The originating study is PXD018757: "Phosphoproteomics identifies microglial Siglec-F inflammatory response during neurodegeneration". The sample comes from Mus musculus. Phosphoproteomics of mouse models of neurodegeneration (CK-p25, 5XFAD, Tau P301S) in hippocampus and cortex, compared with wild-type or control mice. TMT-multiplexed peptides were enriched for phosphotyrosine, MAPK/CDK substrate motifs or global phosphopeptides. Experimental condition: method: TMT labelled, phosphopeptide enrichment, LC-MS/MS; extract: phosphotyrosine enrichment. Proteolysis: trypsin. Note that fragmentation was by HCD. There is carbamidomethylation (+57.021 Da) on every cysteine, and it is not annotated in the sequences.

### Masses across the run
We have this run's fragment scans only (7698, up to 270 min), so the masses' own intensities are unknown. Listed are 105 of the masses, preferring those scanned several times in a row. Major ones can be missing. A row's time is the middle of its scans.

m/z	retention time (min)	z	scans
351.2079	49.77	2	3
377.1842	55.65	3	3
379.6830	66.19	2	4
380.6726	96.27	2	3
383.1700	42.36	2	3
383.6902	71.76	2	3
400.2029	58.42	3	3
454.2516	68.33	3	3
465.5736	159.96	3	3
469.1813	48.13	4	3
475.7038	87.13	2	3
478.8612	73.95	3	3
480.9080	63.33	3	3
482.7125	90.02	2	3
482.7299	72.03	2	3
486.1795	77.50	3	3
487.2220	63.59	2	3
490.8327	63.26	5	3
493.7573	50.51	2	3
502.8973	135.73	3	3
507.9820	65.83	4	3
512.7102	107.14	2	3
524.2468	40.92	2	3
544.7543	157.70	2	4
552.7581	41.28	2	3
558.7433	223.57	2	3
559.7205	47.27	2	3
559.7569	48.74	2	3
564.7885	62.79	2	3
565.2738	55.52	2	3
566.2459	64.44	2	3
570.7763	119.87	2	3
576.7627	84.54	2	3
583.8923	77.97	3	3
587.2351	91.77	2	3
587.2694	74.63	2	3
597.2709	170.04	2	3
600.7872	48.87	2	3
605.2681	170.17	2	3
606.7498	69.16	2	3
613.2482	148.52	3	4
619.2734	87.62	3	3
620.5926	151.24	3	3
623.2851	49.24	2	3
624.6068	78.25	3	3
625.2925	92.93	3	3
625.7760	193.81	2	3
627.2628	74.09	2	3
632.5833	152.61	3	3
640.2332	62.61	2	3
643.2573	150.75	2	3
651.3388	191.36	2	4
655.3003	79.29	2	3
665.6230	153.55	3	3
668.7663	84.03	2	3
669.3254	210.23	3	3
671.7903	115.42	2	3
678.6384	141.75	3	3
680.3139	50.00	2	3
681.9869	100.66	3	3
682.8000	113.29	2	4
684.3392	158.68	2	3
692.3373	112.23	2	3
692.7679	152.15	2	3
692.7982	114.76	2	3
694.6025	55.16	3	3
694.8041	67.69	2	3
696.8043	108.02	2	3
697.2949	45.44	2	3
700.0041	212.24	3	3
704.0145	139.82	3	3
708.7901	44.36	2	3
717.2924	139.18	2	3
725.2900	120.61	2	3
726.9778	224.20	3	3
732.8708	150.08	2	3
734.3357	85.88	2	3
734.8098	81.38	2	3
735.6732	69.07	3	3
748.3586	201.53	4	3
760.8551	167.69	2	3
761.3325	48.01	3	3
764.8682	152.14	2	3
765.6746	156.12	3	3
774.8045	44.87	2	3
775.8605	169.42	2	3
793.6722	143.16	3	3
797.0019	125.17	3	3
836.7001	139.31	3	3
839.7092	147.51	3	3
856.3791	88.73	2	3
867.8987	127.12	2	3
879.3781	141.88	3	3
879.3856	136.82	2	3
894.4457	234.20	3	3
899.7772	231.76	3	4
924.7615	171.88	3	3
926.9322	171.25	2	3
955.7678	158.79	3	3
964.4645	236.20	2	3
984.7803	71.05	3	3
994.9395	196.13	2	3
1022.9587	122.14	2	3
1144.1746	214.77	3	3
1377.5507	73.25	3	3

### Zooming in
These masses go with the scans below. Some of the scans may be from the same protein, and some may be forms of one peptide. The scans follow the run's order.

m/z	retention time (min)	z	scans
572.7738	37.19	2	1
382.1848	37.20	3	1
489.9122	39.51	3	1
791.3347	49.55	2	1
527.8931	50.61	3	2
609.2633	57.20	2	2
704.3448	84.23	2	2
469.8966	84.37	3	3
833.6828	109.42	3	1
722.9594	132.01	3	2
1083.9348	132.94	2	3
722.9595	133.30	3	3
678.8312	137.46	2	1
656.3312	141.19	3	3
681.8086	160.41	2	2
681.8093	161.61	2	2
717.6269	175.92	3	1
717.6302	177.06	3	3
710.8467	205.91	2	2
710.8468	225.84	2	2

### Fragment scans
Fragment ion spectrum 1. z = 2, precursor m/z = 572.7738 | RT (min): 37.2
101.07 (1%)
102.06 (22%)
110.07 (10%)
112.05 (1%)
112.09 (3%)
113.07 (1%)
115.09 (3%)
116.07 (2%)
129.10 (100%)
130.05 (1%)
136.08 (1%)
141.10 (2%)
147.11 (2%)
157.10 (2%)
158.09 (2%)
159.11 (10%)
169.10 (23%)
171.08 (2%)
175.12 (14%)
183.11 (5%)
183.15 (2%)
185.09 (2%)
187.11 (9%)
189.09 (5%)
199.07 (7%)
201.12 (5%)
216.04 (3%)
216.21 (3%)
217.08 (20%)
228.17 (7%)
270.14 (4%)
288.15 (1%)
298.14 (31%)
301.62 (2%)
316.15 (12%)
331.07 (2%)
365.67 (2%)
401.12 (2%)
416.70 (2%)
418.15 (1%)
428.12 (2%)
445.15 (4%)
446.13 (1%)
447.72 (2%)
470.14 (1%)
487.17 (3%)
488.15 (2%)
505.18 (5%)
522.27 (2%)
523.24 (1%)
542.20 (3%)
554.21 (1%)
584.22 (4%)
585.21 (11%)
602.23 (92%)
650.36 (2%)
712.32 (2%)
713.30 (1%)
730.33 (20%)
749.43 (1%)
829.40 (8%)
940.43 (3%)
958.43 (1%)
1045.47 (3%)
Best match: VSEVKPSY[Phospho]R (confident)
Source protein: Transcriptional regulator protein Pur-beta (Purb, O35295)
Peak annotations: y(1) at 175.12; y(2) at 418.15; y(3) at 505.18; y(4) at 602.23; y(4)^2 at 301.62; y(5) at 730.33; y(5)^2 at 365.67; y(6) at 829.40; y(7) at 958.43; y(8) at 1045.47; y(8)^2 at 523.24; b(2) at 187.11; b(3) at 316.15; y(1)-NH3 at 158.09; y(2)-NH3 at 401.12; y(3)-H2O at 487.17; y(3)-NH3 at 488.15; y(4)-H2O at 584.22; y(4)-NH3 at 585.21; y(5)-H2O at 712.32; y(5)-NH3 at 713.30; y(7)-H2O at 940.43; b(2)-H2O at 169.10; b(3)-H2O at 298.14; a(2) at 159.11; a(3) at 288.15; int. PS-CO at 157.10; int. PS at 185.09; int. SE-CO at 189.09; int. SE-H2O at 199.07; int. SE at 217.08; int. VK at 228.17; int. SY[Phospho] at 331.07; int. PSY[Phospho] at 428.12; Imm-E at 102.06; Imm-R-NH3 at 112.09; Imm-Y at 136.08; Imm-Y(ph) at 216.04

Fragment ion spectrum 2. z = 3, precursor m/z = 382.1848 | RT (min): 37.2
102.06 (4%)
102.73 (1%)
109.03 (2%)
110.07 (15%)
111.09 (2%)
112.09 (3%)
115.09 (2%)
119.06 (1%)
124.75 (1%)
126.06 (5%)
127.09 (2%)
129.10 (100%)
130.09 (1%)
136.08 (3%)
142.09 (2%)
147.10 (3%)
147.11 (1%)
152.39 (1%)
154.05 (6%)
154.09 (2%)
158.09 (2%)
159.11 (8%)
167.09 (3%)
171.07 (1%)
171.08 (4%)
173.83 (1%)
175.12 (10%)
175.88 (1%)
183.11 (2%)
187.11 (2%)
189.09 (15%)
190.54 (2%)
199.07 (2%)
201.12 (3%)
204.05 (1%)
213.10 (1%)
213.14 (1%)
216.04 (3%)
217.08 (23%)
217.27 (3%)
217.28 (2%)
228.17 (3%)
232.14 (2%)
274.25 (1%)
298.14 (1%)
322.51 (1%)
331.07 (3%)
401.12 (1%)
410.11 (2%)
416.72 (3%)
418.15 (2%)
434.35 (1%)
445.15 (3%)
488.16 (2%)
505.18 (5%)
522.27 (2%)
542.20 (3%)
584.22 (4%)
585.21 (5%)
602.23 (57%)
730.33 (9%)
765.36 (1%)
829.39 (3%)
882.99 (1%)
Same neutral mass as scan 1, at another charge and at about the same time. Shared peaks include scan 1's b(2), y(1), y(2), y(3), y(4), y(5) and y(6).
Best match: VSEVKPSY[Phospho]R (confident)
Source protein: Transcriptional regulator protein Pur-beta (Purb, O35295)
Peak annotations: y(1) at 175.12; y(2) at 418.15; y(3) at 505.18; y(4) at 602.23; y(5) at 730.33; y(6) at 829.39; b(2) at 187.11; y(1)-NH3 at 158.09; y(2)-NH3 at 401.12; y(3)-NH3 at 488.16; y(4)-H2O at 584.22; y(4)-NH3 at 585.21; b(3)-H2O at 298.14; a(2) at 159.11; Imm-E at 102.06; Imm-R-NH3 at 112.09; Imm-Y at 136.08; Imm-Y(ph) at 216.04

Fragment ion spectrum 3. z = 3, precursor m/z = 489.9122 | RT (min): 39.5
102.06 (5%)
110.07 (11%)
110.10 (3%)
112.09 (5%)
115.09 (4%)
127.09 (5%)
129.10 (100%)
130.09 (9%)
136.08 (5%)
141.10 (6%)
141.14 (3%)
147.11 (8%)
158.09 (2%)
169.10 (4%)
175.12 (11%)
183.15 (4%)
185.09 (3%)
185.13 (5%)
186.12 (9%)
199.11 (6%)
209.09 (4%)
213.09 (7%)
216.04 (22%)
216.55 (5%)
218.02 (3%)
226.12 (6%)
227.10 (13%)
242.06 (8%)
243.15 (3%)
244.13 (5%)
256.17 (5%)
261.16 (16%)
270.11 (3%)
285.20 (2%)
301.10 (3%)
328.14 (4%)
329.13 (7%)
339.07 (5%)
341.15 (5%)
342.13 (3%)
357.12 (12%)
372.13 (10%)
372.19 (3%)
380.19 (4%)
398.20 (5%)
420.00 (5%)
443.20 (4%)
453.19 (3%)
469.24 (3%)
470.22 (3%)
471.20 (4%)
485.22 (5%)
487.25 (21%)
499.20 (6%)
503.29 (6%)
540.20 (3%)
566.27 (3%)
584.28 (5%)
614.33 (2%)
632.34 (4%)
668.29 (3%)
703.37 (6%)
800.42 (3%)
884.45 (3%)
Best match: LY[Phospho]KVPDGKPENK (confident)
Source protein: Inorganic pyrophosphatase 2, mitochondrial (Ppa2, Q91VM9)
Peak annotations: y(1) at 147.11; y(2) at 261.16; y(4) at 487.25; y(4)^2 at 244.13; y(8) at 884.45; b(2) at 357.12; b(3) at 485.22; b(4) at 584.28; y(1)-H2O at 129.10; y(1)-NH3 at 130.09; y(2)-H2O at 243.15; y(3)-H2O at 372.19; y(4)-H2O at 469.24; y(4)-NH3 at 470.22; b(4)-H2O at 566.27; a(2) at 329.13; int. PDG at 270.11; int. PEN at 341.15; int. PDGK at 398.20; int. Y[Phospho]KV at 471.20; Imm-E at 102.06; Imm-Y at 136.08; Imm-Y(ph) at 216.04

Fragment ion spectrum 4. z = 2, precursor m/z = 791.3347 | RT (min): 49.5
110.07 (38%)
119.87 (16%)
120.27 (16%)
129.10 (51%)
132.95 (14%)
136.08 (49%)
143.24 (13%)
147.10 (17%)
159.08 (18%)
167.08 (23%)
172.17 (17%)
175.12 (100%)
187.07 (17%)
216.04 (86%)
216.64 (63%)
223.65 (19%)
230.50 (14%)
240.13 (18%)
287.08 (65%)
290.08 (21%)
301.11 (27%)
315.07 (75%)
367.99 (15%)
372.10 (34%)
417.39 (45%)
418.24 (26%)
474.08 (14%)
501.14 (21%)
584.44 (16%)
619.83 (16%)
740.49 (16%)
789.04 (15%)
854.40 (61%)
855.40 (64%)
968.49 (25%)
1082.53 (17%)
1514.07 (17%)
Best match: AY[Phospho]GENIGYSEKDR (confident)
Source protein: Sodium/potassium-transporting ATPase subunit beta-1 (Atp1b1, P14094)
Peak annotations: y(1) at 175.12; y(3) at 418.24; y(7) at 854.40; b(2) at 315.07; b(3) at 372.10; b(4) at 501.14; a(2) at 287.08; int. GEN at 301.11; Imm-Y at 136.08; Imm-Y(ph) at 216.04; y(7)+i at 855.40

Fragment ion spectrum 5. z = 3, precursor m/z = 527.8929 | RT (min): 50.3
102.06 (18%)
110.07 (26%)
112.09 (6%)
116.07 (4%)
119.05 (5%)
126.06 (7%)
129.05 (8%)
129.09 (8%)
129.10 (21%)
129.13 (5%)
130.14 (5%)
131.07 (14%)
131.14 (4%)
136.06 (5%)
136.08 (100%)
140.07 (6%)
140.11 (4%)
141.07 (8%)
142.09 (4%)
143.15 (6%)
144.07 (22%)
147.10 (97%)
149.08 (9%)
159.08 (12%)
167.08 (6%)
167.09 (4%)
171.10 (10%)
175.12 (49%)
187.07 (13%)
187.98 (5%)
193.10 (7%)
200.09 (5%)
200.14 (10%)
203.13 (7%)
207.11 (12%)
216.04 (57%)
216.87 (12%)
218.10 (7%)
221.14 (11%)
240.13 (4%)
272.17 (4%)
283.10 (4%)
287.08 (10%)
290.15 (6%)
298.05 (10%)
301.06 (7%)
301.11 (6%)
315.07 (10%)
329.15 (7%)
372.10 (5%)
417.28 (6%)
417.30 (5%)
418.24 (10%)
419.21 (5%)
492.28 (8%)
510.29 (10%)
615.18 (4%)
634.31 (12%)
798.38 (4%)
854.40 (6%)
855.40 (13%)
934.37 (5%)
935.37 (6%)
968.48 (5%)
Same neutral mass as scan 4, at another charge. Shared peaks include that scan's b(2), b(3), y(1), y(3) and y(7).
Best match: AY[Phospho]GENIGYSEKDR (confident)
Source protein: Sodium/potassium-transporting ATPase subunit beta-1 (Atp1b1, P14094)
Peak annotations: y(1) at 175.12; y(2) at 290.15; y(3) at 418.24; y(5) at 634.31; y(7) at 854.40; b(2) at 315.07; b(3) at 372.10; b(5) at 615.18; a(2) at 287.08; int. GEN-H2O at 283.10; int. GEN at 301.11; Imm-E at 102.06; Imm-R-NH3 at 112.09; Imm-Y at 136.08; Imm-Y(ph) at 216.04

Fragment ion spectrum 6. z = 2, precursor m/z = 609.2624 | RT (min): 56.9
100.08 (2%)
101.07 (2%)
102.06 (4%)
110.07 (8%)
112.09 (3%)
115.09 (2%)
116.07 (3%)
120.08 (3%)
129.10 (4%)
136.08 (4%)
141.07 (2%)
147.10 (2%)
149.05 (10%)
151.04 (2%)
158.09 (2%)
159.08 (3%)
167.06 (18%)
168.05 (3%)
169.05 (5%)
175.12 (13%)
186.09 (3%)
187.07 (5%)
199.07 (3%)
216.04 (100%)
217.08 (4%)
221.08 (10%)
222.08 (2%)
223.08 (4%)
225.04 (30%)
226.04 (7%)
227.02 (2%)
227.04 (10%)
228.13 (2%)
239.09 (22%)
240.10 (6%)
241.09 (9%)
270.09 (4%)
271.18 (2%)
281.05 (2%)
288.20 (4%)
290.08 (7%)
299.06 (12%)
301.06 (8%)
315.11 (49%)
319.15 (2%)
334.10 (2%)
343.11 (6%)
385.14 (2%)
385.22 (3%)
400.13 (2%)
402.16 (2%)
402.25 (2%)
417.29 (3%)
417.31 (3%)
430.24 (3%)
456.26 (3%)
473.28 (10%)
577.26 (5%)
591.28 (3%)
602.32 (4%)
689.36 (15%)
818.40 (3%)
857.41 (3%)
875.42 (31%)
Best match: Y[Phospho]VGESEANIR (confident)
Source protein: Vesicle-fusing ATPase (Nsf, P46460)
Peak annotations: y(1) at 175.12; y(2) at 288.20; y(3) at 402.25; y(4) at 473.28; y(5) at 602.32; y(6) at 689.36; y(7) at 818.40; y(8) at 875.42; b(2) at 343.11; b(3) at 400.13; y(1)-NH3 at 158.09; y(2)-NH3 at 271.18; y(3)-NH3 at 385.22; y(4)-NH3 at 456.26; y(8)-H2O at 857.41; a(1) at 216.04; a(2) at 315.11; int. GE-CO at 159.08; int. AN at 186.09; int. GE at 187.07; int. ES-H2O at 199.07; int. ES at 217.08; int. NI at 228.13; int. SEAN at 402.16; Imm-E at 102.06; Imm-R-NH3 at 112.09; Imm-Y at 136.08

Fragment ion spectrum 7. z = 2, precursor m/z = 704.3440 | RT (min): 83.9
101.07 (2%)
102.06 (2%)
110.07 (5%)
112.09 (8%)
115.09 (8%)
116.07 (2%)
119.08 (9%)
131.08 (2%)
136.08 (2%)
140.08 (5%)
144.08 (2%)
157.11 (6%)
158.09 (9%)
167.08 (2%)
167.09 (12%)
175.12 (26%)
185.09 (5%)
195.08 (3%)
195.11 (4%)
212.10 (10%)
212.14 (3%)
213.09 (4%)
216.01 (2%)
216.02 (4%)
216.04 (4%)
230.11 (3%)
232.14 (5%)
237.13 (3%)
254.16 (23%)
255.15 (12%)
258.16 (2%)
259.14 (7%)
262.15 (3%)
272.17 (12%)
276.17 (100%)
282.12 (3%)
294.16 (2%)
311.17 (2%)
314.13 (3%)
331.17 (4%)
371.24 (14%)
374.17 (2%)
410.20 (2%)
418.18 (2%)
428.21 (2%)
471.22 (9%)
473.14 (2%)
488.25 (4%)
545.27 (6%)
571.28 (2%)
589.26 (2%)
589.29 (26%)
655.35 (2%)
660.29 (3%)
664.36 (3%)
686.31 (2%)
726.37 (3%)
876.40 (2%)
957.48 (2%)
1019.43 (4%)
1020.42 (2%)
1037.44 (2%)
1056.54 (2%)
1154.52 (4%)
Best match: RPGPGTLY[Phospho]DVPR (leaning) / RPGPGT[Phospho]LYDVPR (doubtful)
Same sequence; the site is what is uncertain.
Source protein: Breast cancer anti-estrogen resistance protein 1 (Bcar1, Q61140)
Peak annotations (first sequence): y(1) at 175.12; y(2) at 272.17; y(3) at 371.24; y(10) at 1154.52; b(2) at 254.16; b(9) at 1037.44; y(1)-H2O at 157.11; y(1)-NH3 at 158.09; y(2)-NH3 at 255.15; b(2)-NH3 at 237.13; b(3)-NH3 at 294.16; b(9)-H2O at 1019.43; b(9)-NH3 at 1020.42; prec-H3PO4^2 at 655.35; int. GPG at 212.10; int. PGPGT at 410.20; Imm-R-NH3 at 112.09; Imm-Y at 136.08; Imm-Y(ph) at 216.04

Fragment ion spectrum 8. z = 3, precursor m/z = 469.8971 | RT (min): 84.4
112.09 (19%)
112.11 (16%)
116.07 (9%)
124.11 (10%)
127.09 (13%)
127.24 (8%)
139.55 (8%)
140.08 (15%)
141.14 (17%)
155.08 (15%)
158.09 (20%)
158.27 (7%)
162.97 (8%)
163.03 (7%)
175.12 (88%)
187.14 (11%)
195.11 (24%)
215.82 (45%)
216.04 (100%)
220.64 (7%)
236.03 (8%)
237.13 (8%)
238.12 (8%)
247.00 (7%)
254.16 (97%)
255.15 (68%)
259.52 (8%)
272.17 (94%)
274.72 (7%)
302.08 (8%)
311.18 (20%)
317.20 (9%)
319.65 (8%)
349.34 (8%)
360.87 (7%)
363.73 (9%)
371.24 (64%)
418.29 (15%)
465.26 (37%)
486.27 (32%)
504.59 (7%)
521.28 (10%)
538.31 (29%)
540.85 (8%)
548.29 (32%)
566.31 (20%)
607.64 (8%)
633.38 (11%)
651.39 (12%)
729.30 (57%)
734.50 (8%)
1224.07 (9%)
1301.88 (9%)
Best match: RPGPGTLY[Phospho]DVPR (confident)
Source protein: Breast cancer anti-estrogen resistance protein 1 (Bcar1, Q61140)
Peak annotations: y(1) at 175.12; y(2) at 272.17; y(3) at 371.24; y(4) at 486.27; y(5) at 729.30; b(2) at 254.16; b(3) at 311.18; b(5) at 465.26; b(6) at 566.31; y(1)-NH3 at 158.09; y(2)-NH3 at 255.15; b(2)-NH3 at 237.13; b(6)-H2O at 548.29; a(6) at 538.31; int. PG-CO at 127.09; int. PG at 155.08; Imm-R-NH3 at 112.09; Imm-Y(ph) at 216.04

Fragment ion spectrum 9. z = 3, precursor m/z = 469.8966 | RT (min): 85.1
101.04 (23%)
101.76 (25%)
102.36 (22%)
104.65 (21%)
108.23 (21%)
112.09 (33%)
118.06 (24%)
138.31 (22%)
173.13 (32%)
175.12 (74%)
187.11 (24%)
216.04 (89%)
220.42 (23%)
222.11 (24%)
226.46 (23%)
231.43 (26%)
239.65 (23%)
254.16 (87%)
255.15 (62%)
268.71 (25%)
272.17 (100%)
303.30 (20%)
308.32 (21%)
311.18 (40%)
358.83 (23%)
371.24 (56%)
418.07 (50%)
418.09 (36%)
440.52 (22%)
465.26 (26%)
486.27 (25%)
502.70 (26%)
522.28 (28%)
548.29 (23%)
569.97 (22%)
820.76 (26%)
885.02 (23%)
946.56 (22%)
The same precursor as scan 8. A modification may sit on another residue here, which would move the fragments between the two sites. Recurring here: scan 8's b(2), b(3), b(5), y(1), y(2), y(3) and y(4).
Best match: RPGPGT[Phospho]LYDVPR (tentative) / RPGPGTLY[Phospho]DVPR (tentative)
Same sequence; the site is what is uncertain.
Source protein: Breast cancer anti-estrogen resistance protein 1 (Bcar1, Q61140)
Peak annotations (first sequence): y(1) at 175.12; y(2) at 272.17; y(3) at 371.24; y(4) at 486.27; b(2) at 254.16; b(3) at 311.18; b(5) at 465.26; y(2)-NH3 at 255.15; b(6)-H3PO4 at 548.29; Imm-R-NH3 at 112.09

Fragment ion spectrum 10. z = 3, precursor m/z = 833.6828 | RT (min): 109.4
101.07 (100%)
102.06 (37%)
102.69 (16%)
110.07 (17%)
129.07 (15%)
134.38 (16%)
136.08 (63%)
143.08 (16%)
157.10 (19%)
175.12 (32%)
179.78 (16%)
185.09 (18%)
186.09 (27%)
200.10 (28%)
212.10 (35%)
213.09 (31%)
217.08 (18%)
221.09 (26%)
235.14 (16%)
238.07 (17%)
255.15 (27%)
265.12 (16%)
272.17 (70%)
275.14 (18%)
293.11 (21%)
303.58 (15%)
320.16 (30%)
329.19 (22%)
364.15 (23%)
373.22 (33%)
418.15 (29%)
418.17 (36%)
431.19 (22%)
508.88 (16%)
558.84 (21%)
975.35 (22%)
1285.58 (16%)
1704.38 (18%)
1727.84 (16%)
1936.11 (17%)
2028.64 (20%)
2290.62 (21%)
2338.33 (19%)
Best match: VGQGYVYEAAQTEQDEY[Phospho]DTPR (leaning) / VGQGYVYEAAQTEQDEYDT[Phospho]PR (doubtful)
Same sequence; the site is what is uncertain.
Source protein: Breast cancer anti-estrogen resistance protein 1 (Bcar1, Q61140)
Peak annotations (first sequence): y(1) at 175.12; y(2) at 272.17; y(3) at 373.22; y(7) at 975.35; b(2) at 157.10; y(2)-NH3 at 255.15; int. GYV at 320.16; int. YEA at 364.15; Imm-Q at 101.07; Imm-E at 102.06; Imm-Y at 136.08

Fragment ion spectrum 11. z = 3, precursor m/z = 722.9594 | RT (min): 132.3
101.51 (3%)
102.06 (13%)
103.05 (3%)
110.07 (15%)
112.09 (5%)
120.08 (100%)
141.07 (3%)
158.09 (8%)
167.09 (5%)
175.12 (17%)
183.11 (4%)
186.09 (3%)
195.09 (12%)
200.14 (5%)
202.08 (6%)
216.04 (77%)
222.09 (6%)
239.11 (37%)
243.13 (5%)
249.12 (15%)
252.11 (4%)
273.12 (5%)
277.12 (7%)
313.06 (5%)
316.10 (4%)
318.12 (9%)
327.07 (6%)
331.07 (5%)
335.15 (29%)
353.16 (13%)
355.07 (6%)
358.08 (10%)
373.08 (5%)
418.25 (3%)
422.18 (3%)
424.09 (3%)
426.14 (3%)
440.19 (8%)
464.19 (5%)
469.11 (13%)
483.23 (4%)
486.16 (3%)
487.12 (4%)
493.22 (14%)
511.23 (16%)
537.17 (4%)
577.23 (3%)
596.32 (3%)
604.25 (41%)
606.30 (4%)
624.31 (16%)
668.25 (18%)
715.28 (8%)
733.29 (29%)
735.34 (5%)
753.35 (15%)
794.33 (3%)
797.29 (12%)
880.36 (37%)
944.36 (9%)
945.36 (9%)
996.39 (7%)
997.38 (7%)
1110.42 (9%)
Best match: THNSALEY[Phospho]NIFEGM[Oxidation]ECR (confident)
Source protein: Dihydropyrimidinase-related protein 2 (Dpysl2, O08553)
Peak annotations: y(1) at 175.12; y(2) at 335.15; y(3) at 464.19; y(5) at 668.25; y(6) at 797.29; y(7) at 944.36; b(2) at 239.11; b(3) at 353.16; b(4) at 440.19; b(5) at 511.23; b(6) at 624.31; b(7) at 753.35; b(8) at 996.39; b(9) at 1110.42; y(1)-NH3 at 158.09; y(2)-NH3 at 318.12; y(5)-CH4SO at 604.25; y(6)-CH4SO at 733.29; y(7)-CH4SO at 880.36; b(4)-H2O at 422.18; b(5)-H2O at 493.22; b(6)-H2O at 606.30; b(7)-H2O at 735.34; a(5) at 483.23; a(6) at 596.32; int. NS at 202.08; int. LE at 243.13; int. FE-CO at 249.12; int. HN at 252.11; int. NSA at 273.12; int. FE at 277.12; int. EY[Phospho]-H2O at 355.07; int. Y[Phospho]N at 358.08; int. EY[Phospho] at 373.08; int. EY[Phospho]N-H2O at 469.11; int. LEY[Phospho] at 486.16; int. EY[Phospho]N at 487.12; Imm-E at 102.06; Imm-H at 110.07; Imm-R-NH3 at 112.09; Imm-F at 120.08; Imm-Y(ph) at 216.04; y(7)+i at 945.36; b(8)+i at 997.38

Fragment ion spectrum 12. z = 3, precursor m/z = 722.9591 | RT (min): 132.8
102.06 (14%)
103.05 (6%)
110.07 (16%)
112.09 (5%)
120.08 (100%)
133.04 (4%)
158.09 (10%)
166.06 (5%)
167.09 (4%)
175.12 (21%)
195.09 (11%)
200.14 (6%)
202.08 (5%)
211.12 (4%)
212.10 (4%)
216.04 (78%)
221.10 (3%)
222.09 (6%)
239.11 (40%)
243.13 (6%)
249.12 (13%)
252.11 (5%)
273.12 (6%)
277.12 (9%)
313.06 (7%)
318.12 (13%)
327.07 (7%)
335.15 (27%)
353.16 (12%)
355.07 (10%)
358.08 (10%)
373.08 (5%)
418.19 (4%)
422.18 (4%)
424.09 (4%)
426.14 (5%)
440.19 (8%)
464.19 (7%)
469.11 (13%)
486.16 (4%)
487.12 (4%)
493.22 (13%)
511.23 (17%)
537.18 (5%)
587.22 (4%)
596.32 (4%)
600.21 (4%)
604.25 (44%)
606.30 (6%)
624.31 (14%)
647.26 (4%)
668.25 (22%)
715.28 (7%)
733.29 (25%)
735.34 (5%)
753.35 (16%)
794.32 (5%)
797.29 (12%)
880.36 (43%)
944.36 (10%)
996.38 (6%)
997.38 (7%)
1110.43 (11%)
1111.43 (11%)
Same precursor as scan 11. Shared peaks include that scan's b(8), b(9), y(1), y(2), y(3), y(5), y(6) and y(7).
Best match: THNSALEY[Phospho]NIFEGM[Oxidation]ECR (confident)
Source protein: Dihydropyrimidinase-related protein 2 (Dpysl2, O08553)
Peak annotations: y(1) at 175.12; y(2) at 335.15; y(3) at 464.19; y(5) at 668.25; y(6) at 797.29; y(7) at 944.36; b(2) at 239.11; b(3) at 353.16; b(4) at 440.19; b(5) at 511.23; b(6) at 624.31; b(7) at 753.35; b(8) at 996.38; b(9) at 1110.43; y(1)-NH3 at 158.09; y(2)-NH3 at 318.12; y(5)-CH4SO at 604.25; y(6)-CH4SO at 733.29; y(7)-CH4SO at 880.36; b(2)-H2O at 221.10; b(4)-H2O at 422.18; b(5)-H2O at 493.22; b(6)-H2O at 606.30; b(7)-H2O at 735.34; a(2) at 211.12; a(6) at 596.32; int. NS at 202.08; int. LE at 243.13; int. FE-CO at 249.12; int. HN at 252.11; int. NSA at 273.12; int. FE at 277.12; int. EY[Phospho]-H2O at 355.07; int. Y[Phospho]N at 358.08; int. EY[Phospho] at 373.08; int. EY[Phospho]N-H2O at 469.11; int. LEY[Phospho] at 486.16; int. EY[Phospho]N at 487.12; int. LEY[Phospho]N at 600.21; Imm-E at 102.06; Imm-H at 110.07; Imm-R-NH3 at 112.09; Imm-F at 120.08; Imm-C(cam) at 133.04; Imm-Y(ph) at 216.04; b(8)+i at 997.38; b(9)+i at 1111.43

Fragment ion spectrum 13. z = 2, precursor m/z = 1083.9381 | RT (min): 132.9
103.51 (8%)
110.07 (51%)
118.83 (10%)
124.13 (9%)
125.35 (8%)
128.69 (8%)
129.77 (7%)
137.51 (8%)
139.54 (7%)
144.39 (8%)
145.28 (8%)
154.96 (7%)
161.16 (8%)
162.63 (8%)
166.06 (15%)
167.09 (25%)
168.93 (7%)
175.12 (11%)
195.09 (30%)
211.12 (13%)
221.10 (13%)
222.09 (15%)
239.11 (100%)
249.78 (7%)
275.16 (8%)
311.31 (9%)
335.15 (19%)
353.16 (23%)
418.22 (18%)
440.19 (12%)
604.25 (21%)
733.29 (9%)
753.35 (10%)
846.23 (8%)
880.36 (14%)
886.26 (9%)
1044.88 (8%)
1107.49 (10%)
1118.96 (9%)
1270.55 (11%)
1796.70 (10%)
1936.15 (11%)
The same neutral mass as scan 11, in a different charge state. Shared peaks include scan 11's b(2), b(3), b(4), b(7), y(1) and y(2).
Best match: THNSALEY[Phospho]NIFEGM[Oxidation]ECR (fairly confident)
Source protein: Dihydropyrimidinase-related protein 2 (Dpysl2, O08553)
Peak annotations: y(1) at 175.12; y(2) at 335.15; b(2) at 239.11; b(3) at 353.16; b(4) at 440.19; b(7) at 753.35; y(5)-CH4SO at 604.25; y(6)-CH4SO at 733.29; y(7)-CH4SO at 880.36; y(9)-CH4SO at 1107.49; y(14)-H2O at 1796.70; b(2)-H2O at 221.10; a(2) at 211.12; Imm-H at 110.07

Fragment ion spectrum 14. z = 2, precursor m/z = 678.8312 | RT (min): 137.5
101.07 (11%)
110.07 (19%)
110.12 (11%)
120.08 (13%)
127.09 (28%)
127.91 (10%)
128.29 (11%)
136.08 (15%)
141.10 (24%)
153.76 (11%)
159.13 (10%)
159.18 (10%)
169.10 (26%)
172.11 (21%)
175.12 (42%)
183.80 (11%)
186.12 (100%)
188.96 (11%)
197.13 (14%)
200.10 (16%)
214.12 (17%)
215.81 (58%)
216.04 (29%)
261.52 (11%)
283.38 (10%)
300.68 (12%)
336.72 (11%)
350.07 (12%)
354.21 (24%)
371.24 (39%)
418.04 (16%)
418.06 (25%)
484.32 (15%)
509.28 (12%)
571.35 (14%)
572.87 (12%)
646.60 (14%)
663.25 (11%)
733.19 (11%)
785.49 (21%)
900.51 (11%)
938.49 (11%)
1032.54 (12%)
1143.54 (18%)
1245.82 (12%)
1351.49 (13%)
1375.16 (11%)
Best match: NVY[Phospho]DLTSIPVR (confident)
Source protein: FAS-associated factor 1 (Faf1, P54731)
Peak annotations: y(1) at 175.12; y(3) at 371.24; y(4) at 484.32; y(5) at 571.35; y(7) at 785.49; y(8) at 900.51; y(9) at 1143.54; b(2) at 214.12; y(3)-NH3 at 354.21; a(2) at 186.12; Imm-Y at 136.08; Imm-Y(ph) at 216.04

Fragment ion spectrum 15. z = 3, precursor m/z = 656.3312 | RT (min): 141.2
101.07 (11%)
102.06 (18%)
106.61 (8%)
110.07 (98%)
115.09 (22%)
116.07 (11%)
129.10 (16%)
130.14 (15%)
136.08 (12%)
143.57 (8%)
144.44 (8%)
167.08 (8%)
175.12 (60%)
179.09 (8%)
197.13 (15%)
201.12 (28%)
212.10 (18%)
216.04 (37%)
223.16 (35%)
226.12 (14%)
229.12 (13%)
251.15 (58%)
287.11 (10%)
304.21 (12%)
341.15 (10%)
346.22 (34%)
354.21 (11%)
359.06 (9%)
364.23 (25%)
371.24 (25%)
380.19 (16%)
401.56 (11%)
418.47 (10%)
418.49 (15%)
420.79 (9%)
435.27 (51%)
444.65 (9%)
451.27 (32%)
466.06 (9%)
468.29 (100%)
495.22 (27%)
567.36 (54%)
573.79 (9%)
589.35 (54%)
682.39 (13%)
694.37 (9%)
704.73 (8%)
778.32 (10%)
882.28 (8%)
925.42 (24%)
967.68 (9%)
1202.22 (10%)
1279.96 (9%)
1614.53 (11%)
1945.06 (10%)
Best match: HLLAPGPQDIY[Phospho]DVPPVR (confident)
Source protein: Breast cancer anti-estrogen resistance protein 1 (Bcar1, Q61140)
Peak annotations: y(1) at 175.12; y(3) at 371.24; y(4) at 468.29; y(5) at 567.36; y(6) at 682.39; y(7) at 925.42; b(2) at 251.15; b(3) at 364.23; b(4) at 435.27; b(6) at 589.35; y(3)-NH3 at 354.21; y(4)-NH3 at 451.27; b(3)-H2O at 346.22; a(2) at 223.16; int. VP at 197.13; int. DI-CO at 201.12; int. PQ at 226.12; int. DI at 229.12; int. PQD at 341.15; int. Y[Phospho]D at 359.06; int. PGPQ at 380.19; int. PGPQD at 495.22; Imm-Q at 101.07; Imm-H at 110.07; Imm-Y at 136.08; Imm-Y(ph) at 216.04

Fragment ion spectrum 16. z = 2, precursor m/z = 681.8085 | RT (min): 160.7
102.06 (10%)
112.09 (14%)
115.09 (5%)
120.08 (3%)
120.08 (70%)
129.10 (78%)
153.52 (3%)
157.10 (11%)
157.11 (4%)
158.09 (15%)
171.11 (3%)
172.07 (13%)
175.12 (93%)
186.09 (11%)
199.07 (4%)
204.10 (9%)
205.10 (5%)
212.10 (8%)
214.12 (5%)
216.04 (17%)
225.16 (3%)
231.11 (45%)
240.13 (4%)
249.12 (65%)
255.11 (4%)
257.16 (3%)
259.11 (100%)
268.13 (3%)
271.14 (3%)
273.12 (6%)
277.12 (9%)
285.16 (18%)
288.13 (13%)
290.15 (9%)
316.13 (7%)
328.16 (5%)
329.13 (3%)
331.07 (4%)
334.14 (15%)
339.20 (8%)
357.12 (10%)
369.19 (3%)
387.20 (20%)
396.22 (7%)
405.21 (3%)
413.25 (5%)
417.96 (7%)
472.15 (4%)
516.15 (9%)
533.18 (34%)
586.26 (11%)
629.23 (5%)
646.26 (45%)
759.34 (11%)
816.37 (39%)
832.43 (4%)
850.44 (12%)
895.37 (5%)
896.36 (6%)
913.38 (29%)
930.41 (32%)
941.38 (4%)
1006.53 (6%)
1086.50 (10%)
Best match: EFGVNGLIY[Phospho]DR (confident)
Source protein: Glycerophosphocholine phosphodiesterase GPCPD1 (Gpcpd1, Q8C0L9)
Peak annotations: y(1) at 175.12; y(2) at 290.15; y(3) at 533.18; y(4) at 646.26; y(5) at 759.34; y(6) at 816.37; y(7) at 930.41; y(9) at 1086.50; b(2) at 277.12; b(3) at 334.14; y(1)-H2O at 157.11; y(1)-NH3 at 158.09; y(2)-NH3 at 273.12; y(3)-NH3 at 516.15; y(4)-NH3 at 629.23; y(7)-NH3 at 913.38; b(2)-H2O at 259.11; b(3)-H2O at 316.13; b(6)-H2O at 586.26; a(1) at 102.06; a(2) at 249.12; int. GV-CO at 129.10; int. GV at 157.10; int. GL at 171.11; int. NG at 172.07; int. FG at 205.10; int. VN at 214.12; int. GVN at 271.14; int. NGL at 285.16; int. GVNG at 328.16; int. IY[Phospho]-CO at 329.13; int. IY[Phospho] at 357.12; int. IY[Phospho]D at 472.15; Imm-R-NH3 at 112.09; Imm-F at 120.08; Imm-Y(ph) at 216.04

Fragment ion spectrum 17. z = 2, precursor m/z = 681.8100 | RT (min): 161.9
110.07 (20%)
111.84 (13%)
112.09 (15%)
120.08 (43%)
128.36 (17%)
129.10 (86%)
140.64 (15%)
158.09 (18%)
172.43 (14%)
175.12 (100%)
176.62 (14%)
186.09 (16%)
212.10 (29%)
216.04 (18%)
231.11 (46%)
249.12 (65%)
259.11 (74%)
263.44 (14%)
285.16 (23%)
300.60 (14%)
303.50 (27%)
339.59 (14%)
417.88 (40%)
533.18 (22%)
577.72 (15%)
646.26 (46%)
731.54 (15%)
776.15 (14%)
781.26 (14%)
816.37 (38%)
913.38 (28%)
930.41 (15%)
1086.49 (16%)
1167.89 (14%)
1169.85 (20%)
Same precursor as scan 16. The peaks in common include scan 16's y(1), y(3), y(4), y(6), y(7) and y(9).
Best match: EFGVNGLIY[Phospho]DR (confident)
Source protein: Glycerophosphocholine phosphodiesterase GPCPD1 (Gpcpd1, Q8C0L9)
Peak annotations: y(1) at 175.12; y(3) at 533.18; y(4) at 646.26; y(6) at 816.37; y(7) at 930.41; y(9) at 1086.49; y(1)-NH3 at 158.09; y(7)-NH3 at 913.38; b(2)-H2O at 259.11; a(2) at 249.12; int. NGL at 285.16; Imm-R-NH3 at 112.09; Imm-F at 120.08; Imm-Y(ph) at 216.04

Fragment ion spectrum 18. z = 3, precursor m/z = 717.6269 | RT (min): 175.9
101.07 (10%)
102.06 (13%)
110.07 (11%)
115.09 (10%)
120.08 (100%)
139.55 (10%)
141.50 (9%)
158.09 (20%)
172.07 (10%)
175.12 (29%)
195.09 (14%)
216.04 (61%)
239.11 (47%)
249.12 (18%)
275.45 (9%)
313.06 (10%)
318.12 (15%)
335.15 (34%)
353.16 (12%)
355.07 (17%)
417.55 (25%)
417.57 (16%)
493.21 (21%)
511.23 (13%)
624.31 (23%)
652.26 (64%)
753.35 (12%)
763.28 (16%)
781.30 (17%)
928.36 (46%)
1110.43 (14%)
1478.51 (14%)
Compared with scan 12, this peptide measures about 16.00 Da lighter. Shared peaks include scan 12's b(2), b(3), b(5), b(6), b(7), b(9), y(1) and y(2). Shifted by that mass: scan 12's y(5) to 652.26, y(6) to 781.30, y(7) to 928.36.
Best match: THNSALEY[Phospho]NIFEGMECR (confident)
Source protein: Dihydropyrimidinase-related protein 2 (Dpysl2, O08553)
Peak annotations: y(1) at 175.12; y(2) at 335.15; y(5) at 652.26; y(6) at 781.30; y(7) at 928.36; b(2) at 239.11; b(3) at 353.16; b(5) at 511.23; b(6) at 624.31; b(7) at 753.35; b(9) at 1110.43; y(1)-NH3 at 158.09; y(2)-NH3 at 318.12; y(6)-H2O at 763.28; b(5)-H2O at 493.21; Imm-E at 102.06; Imm-H at 110.07; Imm-F at 120.08; Imm-Y(ph) at 216.04

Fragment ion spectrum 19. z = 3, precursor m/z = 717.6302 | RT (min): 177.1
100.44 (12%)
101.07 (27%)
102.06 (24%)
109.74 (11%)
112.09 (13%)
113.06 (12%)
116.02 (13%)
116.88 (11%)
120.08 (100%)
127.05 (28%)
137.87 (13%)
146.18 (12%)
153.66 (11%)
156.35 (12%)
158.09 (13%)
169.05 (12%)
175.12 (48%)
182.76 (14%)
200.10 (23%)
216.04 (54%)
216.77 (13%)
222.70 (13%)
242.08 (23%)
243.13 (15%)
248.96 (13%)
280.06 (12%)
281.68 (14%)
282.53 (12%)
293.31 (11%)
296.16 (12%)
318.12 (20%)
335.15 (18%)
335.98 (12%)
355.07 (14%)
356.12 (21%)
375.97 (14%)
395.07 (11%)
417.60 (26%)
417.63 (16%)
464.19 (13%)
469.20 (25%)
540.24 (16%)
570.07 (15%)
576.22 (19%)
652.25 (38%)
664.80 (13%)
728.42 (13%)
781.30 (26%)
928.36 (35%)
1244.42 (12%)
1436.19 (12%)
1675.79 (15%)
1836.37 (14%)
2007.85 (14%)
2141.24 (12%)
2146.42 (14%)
The same precursor as scan 18. Recurring here: scan 18's y(1), y(2), y(5), y(6) and y(7).
Best match: THNSALEY[Phospho]NIFEGMECR (tentative) / T[Phospho]HNSALEYNIFEGMECR (doubtful) / THNS[Phospho]ALEYNIFEGMECR (doubtful)
Same sequence; the site is what is uncertain.
Source protein: Dihydropyrimidinase-related protein 2 (Dpysl2, O08553)
Peak annotations (first sequence): y(1) at 175.12; y(2) at 335.15; y(3) at 464.19; y(5) at 652.25; y(6) at 781.30; y(7) at 928.36; y(1)-NH3 at 158.09; y(2)-NH3 at 318.12; Imm-E at 102.06; Imm-R-NH3 at 112.09; Imm-F at 120.08; Imm-Y(ph) at 216.04

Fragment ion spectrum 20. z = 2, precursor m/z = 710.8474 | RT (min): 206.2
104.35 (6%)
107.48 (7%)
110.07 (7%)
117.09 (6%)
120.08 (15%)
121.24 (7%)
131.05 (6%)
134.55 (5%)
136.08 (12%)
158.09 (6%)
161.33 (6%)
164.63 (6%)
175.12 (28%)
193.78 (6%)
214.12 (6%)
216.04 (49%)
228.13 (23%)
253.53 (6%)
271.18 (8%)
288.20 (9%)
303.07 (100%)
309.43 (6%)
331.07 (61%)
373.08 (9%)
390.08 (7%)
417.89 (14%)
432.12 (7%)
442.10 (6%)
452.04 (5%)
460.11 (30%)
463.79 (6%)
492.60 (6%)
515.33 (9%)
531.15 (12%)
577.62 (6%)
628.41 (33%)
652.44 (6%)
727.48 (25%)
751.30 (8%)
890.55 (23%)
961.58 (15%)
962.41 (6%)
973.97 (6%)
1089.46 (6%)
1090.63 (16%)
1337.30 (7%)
Best match: SY[Phospho]EAYVLNIIR (confident)
Source protein: Sodium/potassium-transporting ATPase subunit beta-1 (Atp1b1, P14094)
Peak annotations: y(1) at 175.12; y(2) at 288.20; y(4) at 515.33; y(5) at 628.41; y(6) at 727.48; y(7) at 890.55; y(8) at 961.58; y(9) at 1090.63; b(2) at 331.07; b(3) at 460.11; b(4) at 531.15; y(1)-NH3 at 158.09; y(2)-NH3 at 271.18; b(3)-H2O at 442.10; a(2) at 303.07; a(3) at 432.12; int. LN at 228.13; int. Y[Phospho]E at 373.08; Imm-Y at 136.08; Imm-Y(ph) at 216.04

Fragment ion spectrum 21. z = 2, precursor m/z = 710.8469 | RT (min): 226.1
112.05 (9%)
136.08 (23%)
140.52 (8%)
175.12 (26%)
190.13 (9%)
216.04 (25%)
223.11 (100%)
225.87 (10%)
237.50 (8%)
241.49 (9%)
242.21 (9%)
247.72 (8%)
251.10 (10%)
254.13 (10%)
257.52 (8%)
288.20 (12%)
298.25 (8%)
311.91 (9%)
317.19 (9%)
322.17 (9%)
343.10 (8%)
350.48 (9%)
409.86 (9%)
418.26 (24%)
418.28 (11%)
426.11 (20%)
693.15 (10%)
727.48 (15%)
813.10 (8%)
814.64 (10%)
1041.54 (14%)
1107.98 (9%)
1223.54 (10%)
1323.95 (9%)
Same precursor as scan 20, but 20 min later. A modification may sit on another residue here, which would move the fragments between the two sites. Shared peaks include that scan's y(1), y(2) and y(6).
Best match: SYEAY[Phospho]VLNIIR (confident)
Source protein: Sodium/potassium-transporting ATPase subunit beta-1 (Atp1b1, P14094)
Peak annotations: y(1) at 175.12; y(2) at 288.20; y(6) at 727.48; y(8) at 1041.54; b(2) at 251.10; a(2) at 223.11; int. Y[Phospho]V at 343.10; Imm-Y at 136.08; Imm-Y(ph) at 216.04

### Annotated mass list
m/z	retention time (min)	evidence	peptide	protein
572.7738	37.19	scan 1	VSEVKPSY[Phospho]R	Purb
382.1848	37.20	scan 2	VSEVKPSY[Phospho]R	Purb
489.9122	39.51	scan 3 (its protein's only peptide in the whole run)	LY[Phospho]KVPDGKPENK	Ppa2 (rests on one peptide)
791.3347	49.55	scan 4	AY[Phospho]GENIGYSEKDR	Atp1b1
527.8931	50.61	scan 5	AY[Phospho]GENIGYSEKDR	Atp1b1
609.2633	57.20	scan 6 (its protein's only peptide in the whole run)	Y[Phospho]VGESEANIR	Nsf (rests on one peptide)
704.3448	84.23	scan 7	RPGPGTLY[Phospho]DVPR (site uncertain)	Bcar1
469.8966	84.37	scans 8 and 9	RPGPGTLY[Phospho]DVPR	Bcar1
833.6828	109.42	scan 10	VGQGYVYEAAQTEQDEY[Phospho]DTPR (site uncertain)	Bcar1
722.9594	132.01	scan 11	THNSALEY[Phospho]NIFEGM[Oxidation]ECR	Dpysl2
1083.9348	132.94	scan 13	THNSALEY[Phospho]NIFEGM[Oxidation]ECR	Dpysl2
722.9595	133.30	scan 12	THNSALEY[Phospho]NIFEGM[Oxidation]ECR	Dpysl2
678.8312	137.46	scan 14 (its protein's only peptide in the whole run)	NVY[Phospho]DLTSIPVR	Faf1 (rests on one peptide)
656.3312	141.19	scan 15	HLLAPGPQDIY[Phospho]DVPPVR	Bcar1
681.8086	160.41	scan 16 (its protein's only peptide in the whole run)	EFGVNGLIY[Phospho]DR	Gpcpd1 (rests on one peptide)
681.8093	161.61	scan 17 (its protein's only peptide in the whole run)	EFGVNGLIY[Phospho]DR	Gpcpd1 (rests on one peptide)
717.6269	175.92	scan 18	THNSALEY[Phospho]NIFEGMECR	Dpysl2
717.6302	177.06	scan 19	THNSALEY[Phospho]NIFEGMECR (site uncertain)	Dpysl2
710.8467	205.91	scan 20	SY[Phospho]EAYVLNIIR	Atp1b1
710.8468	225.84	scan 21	SYEAY[Phospho]VLNIIR	Atp1b1

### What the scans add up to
- Scans 4, 5, 20 and 21: 2 peptides of Sodium/potassium-transporting ATPase subunit beta-1 (Atp1b1, P14094). These scans cover residues 97-107 and 279-291 of its 304 residues.
- Scans 7, 8, 9, 10 and 15: 3 peptides of Breast cancer anti-estrogen resistance protein 1 (Bcar1, Q61140). These scans cover residues 222-259 and 384-395 of its 874 residues.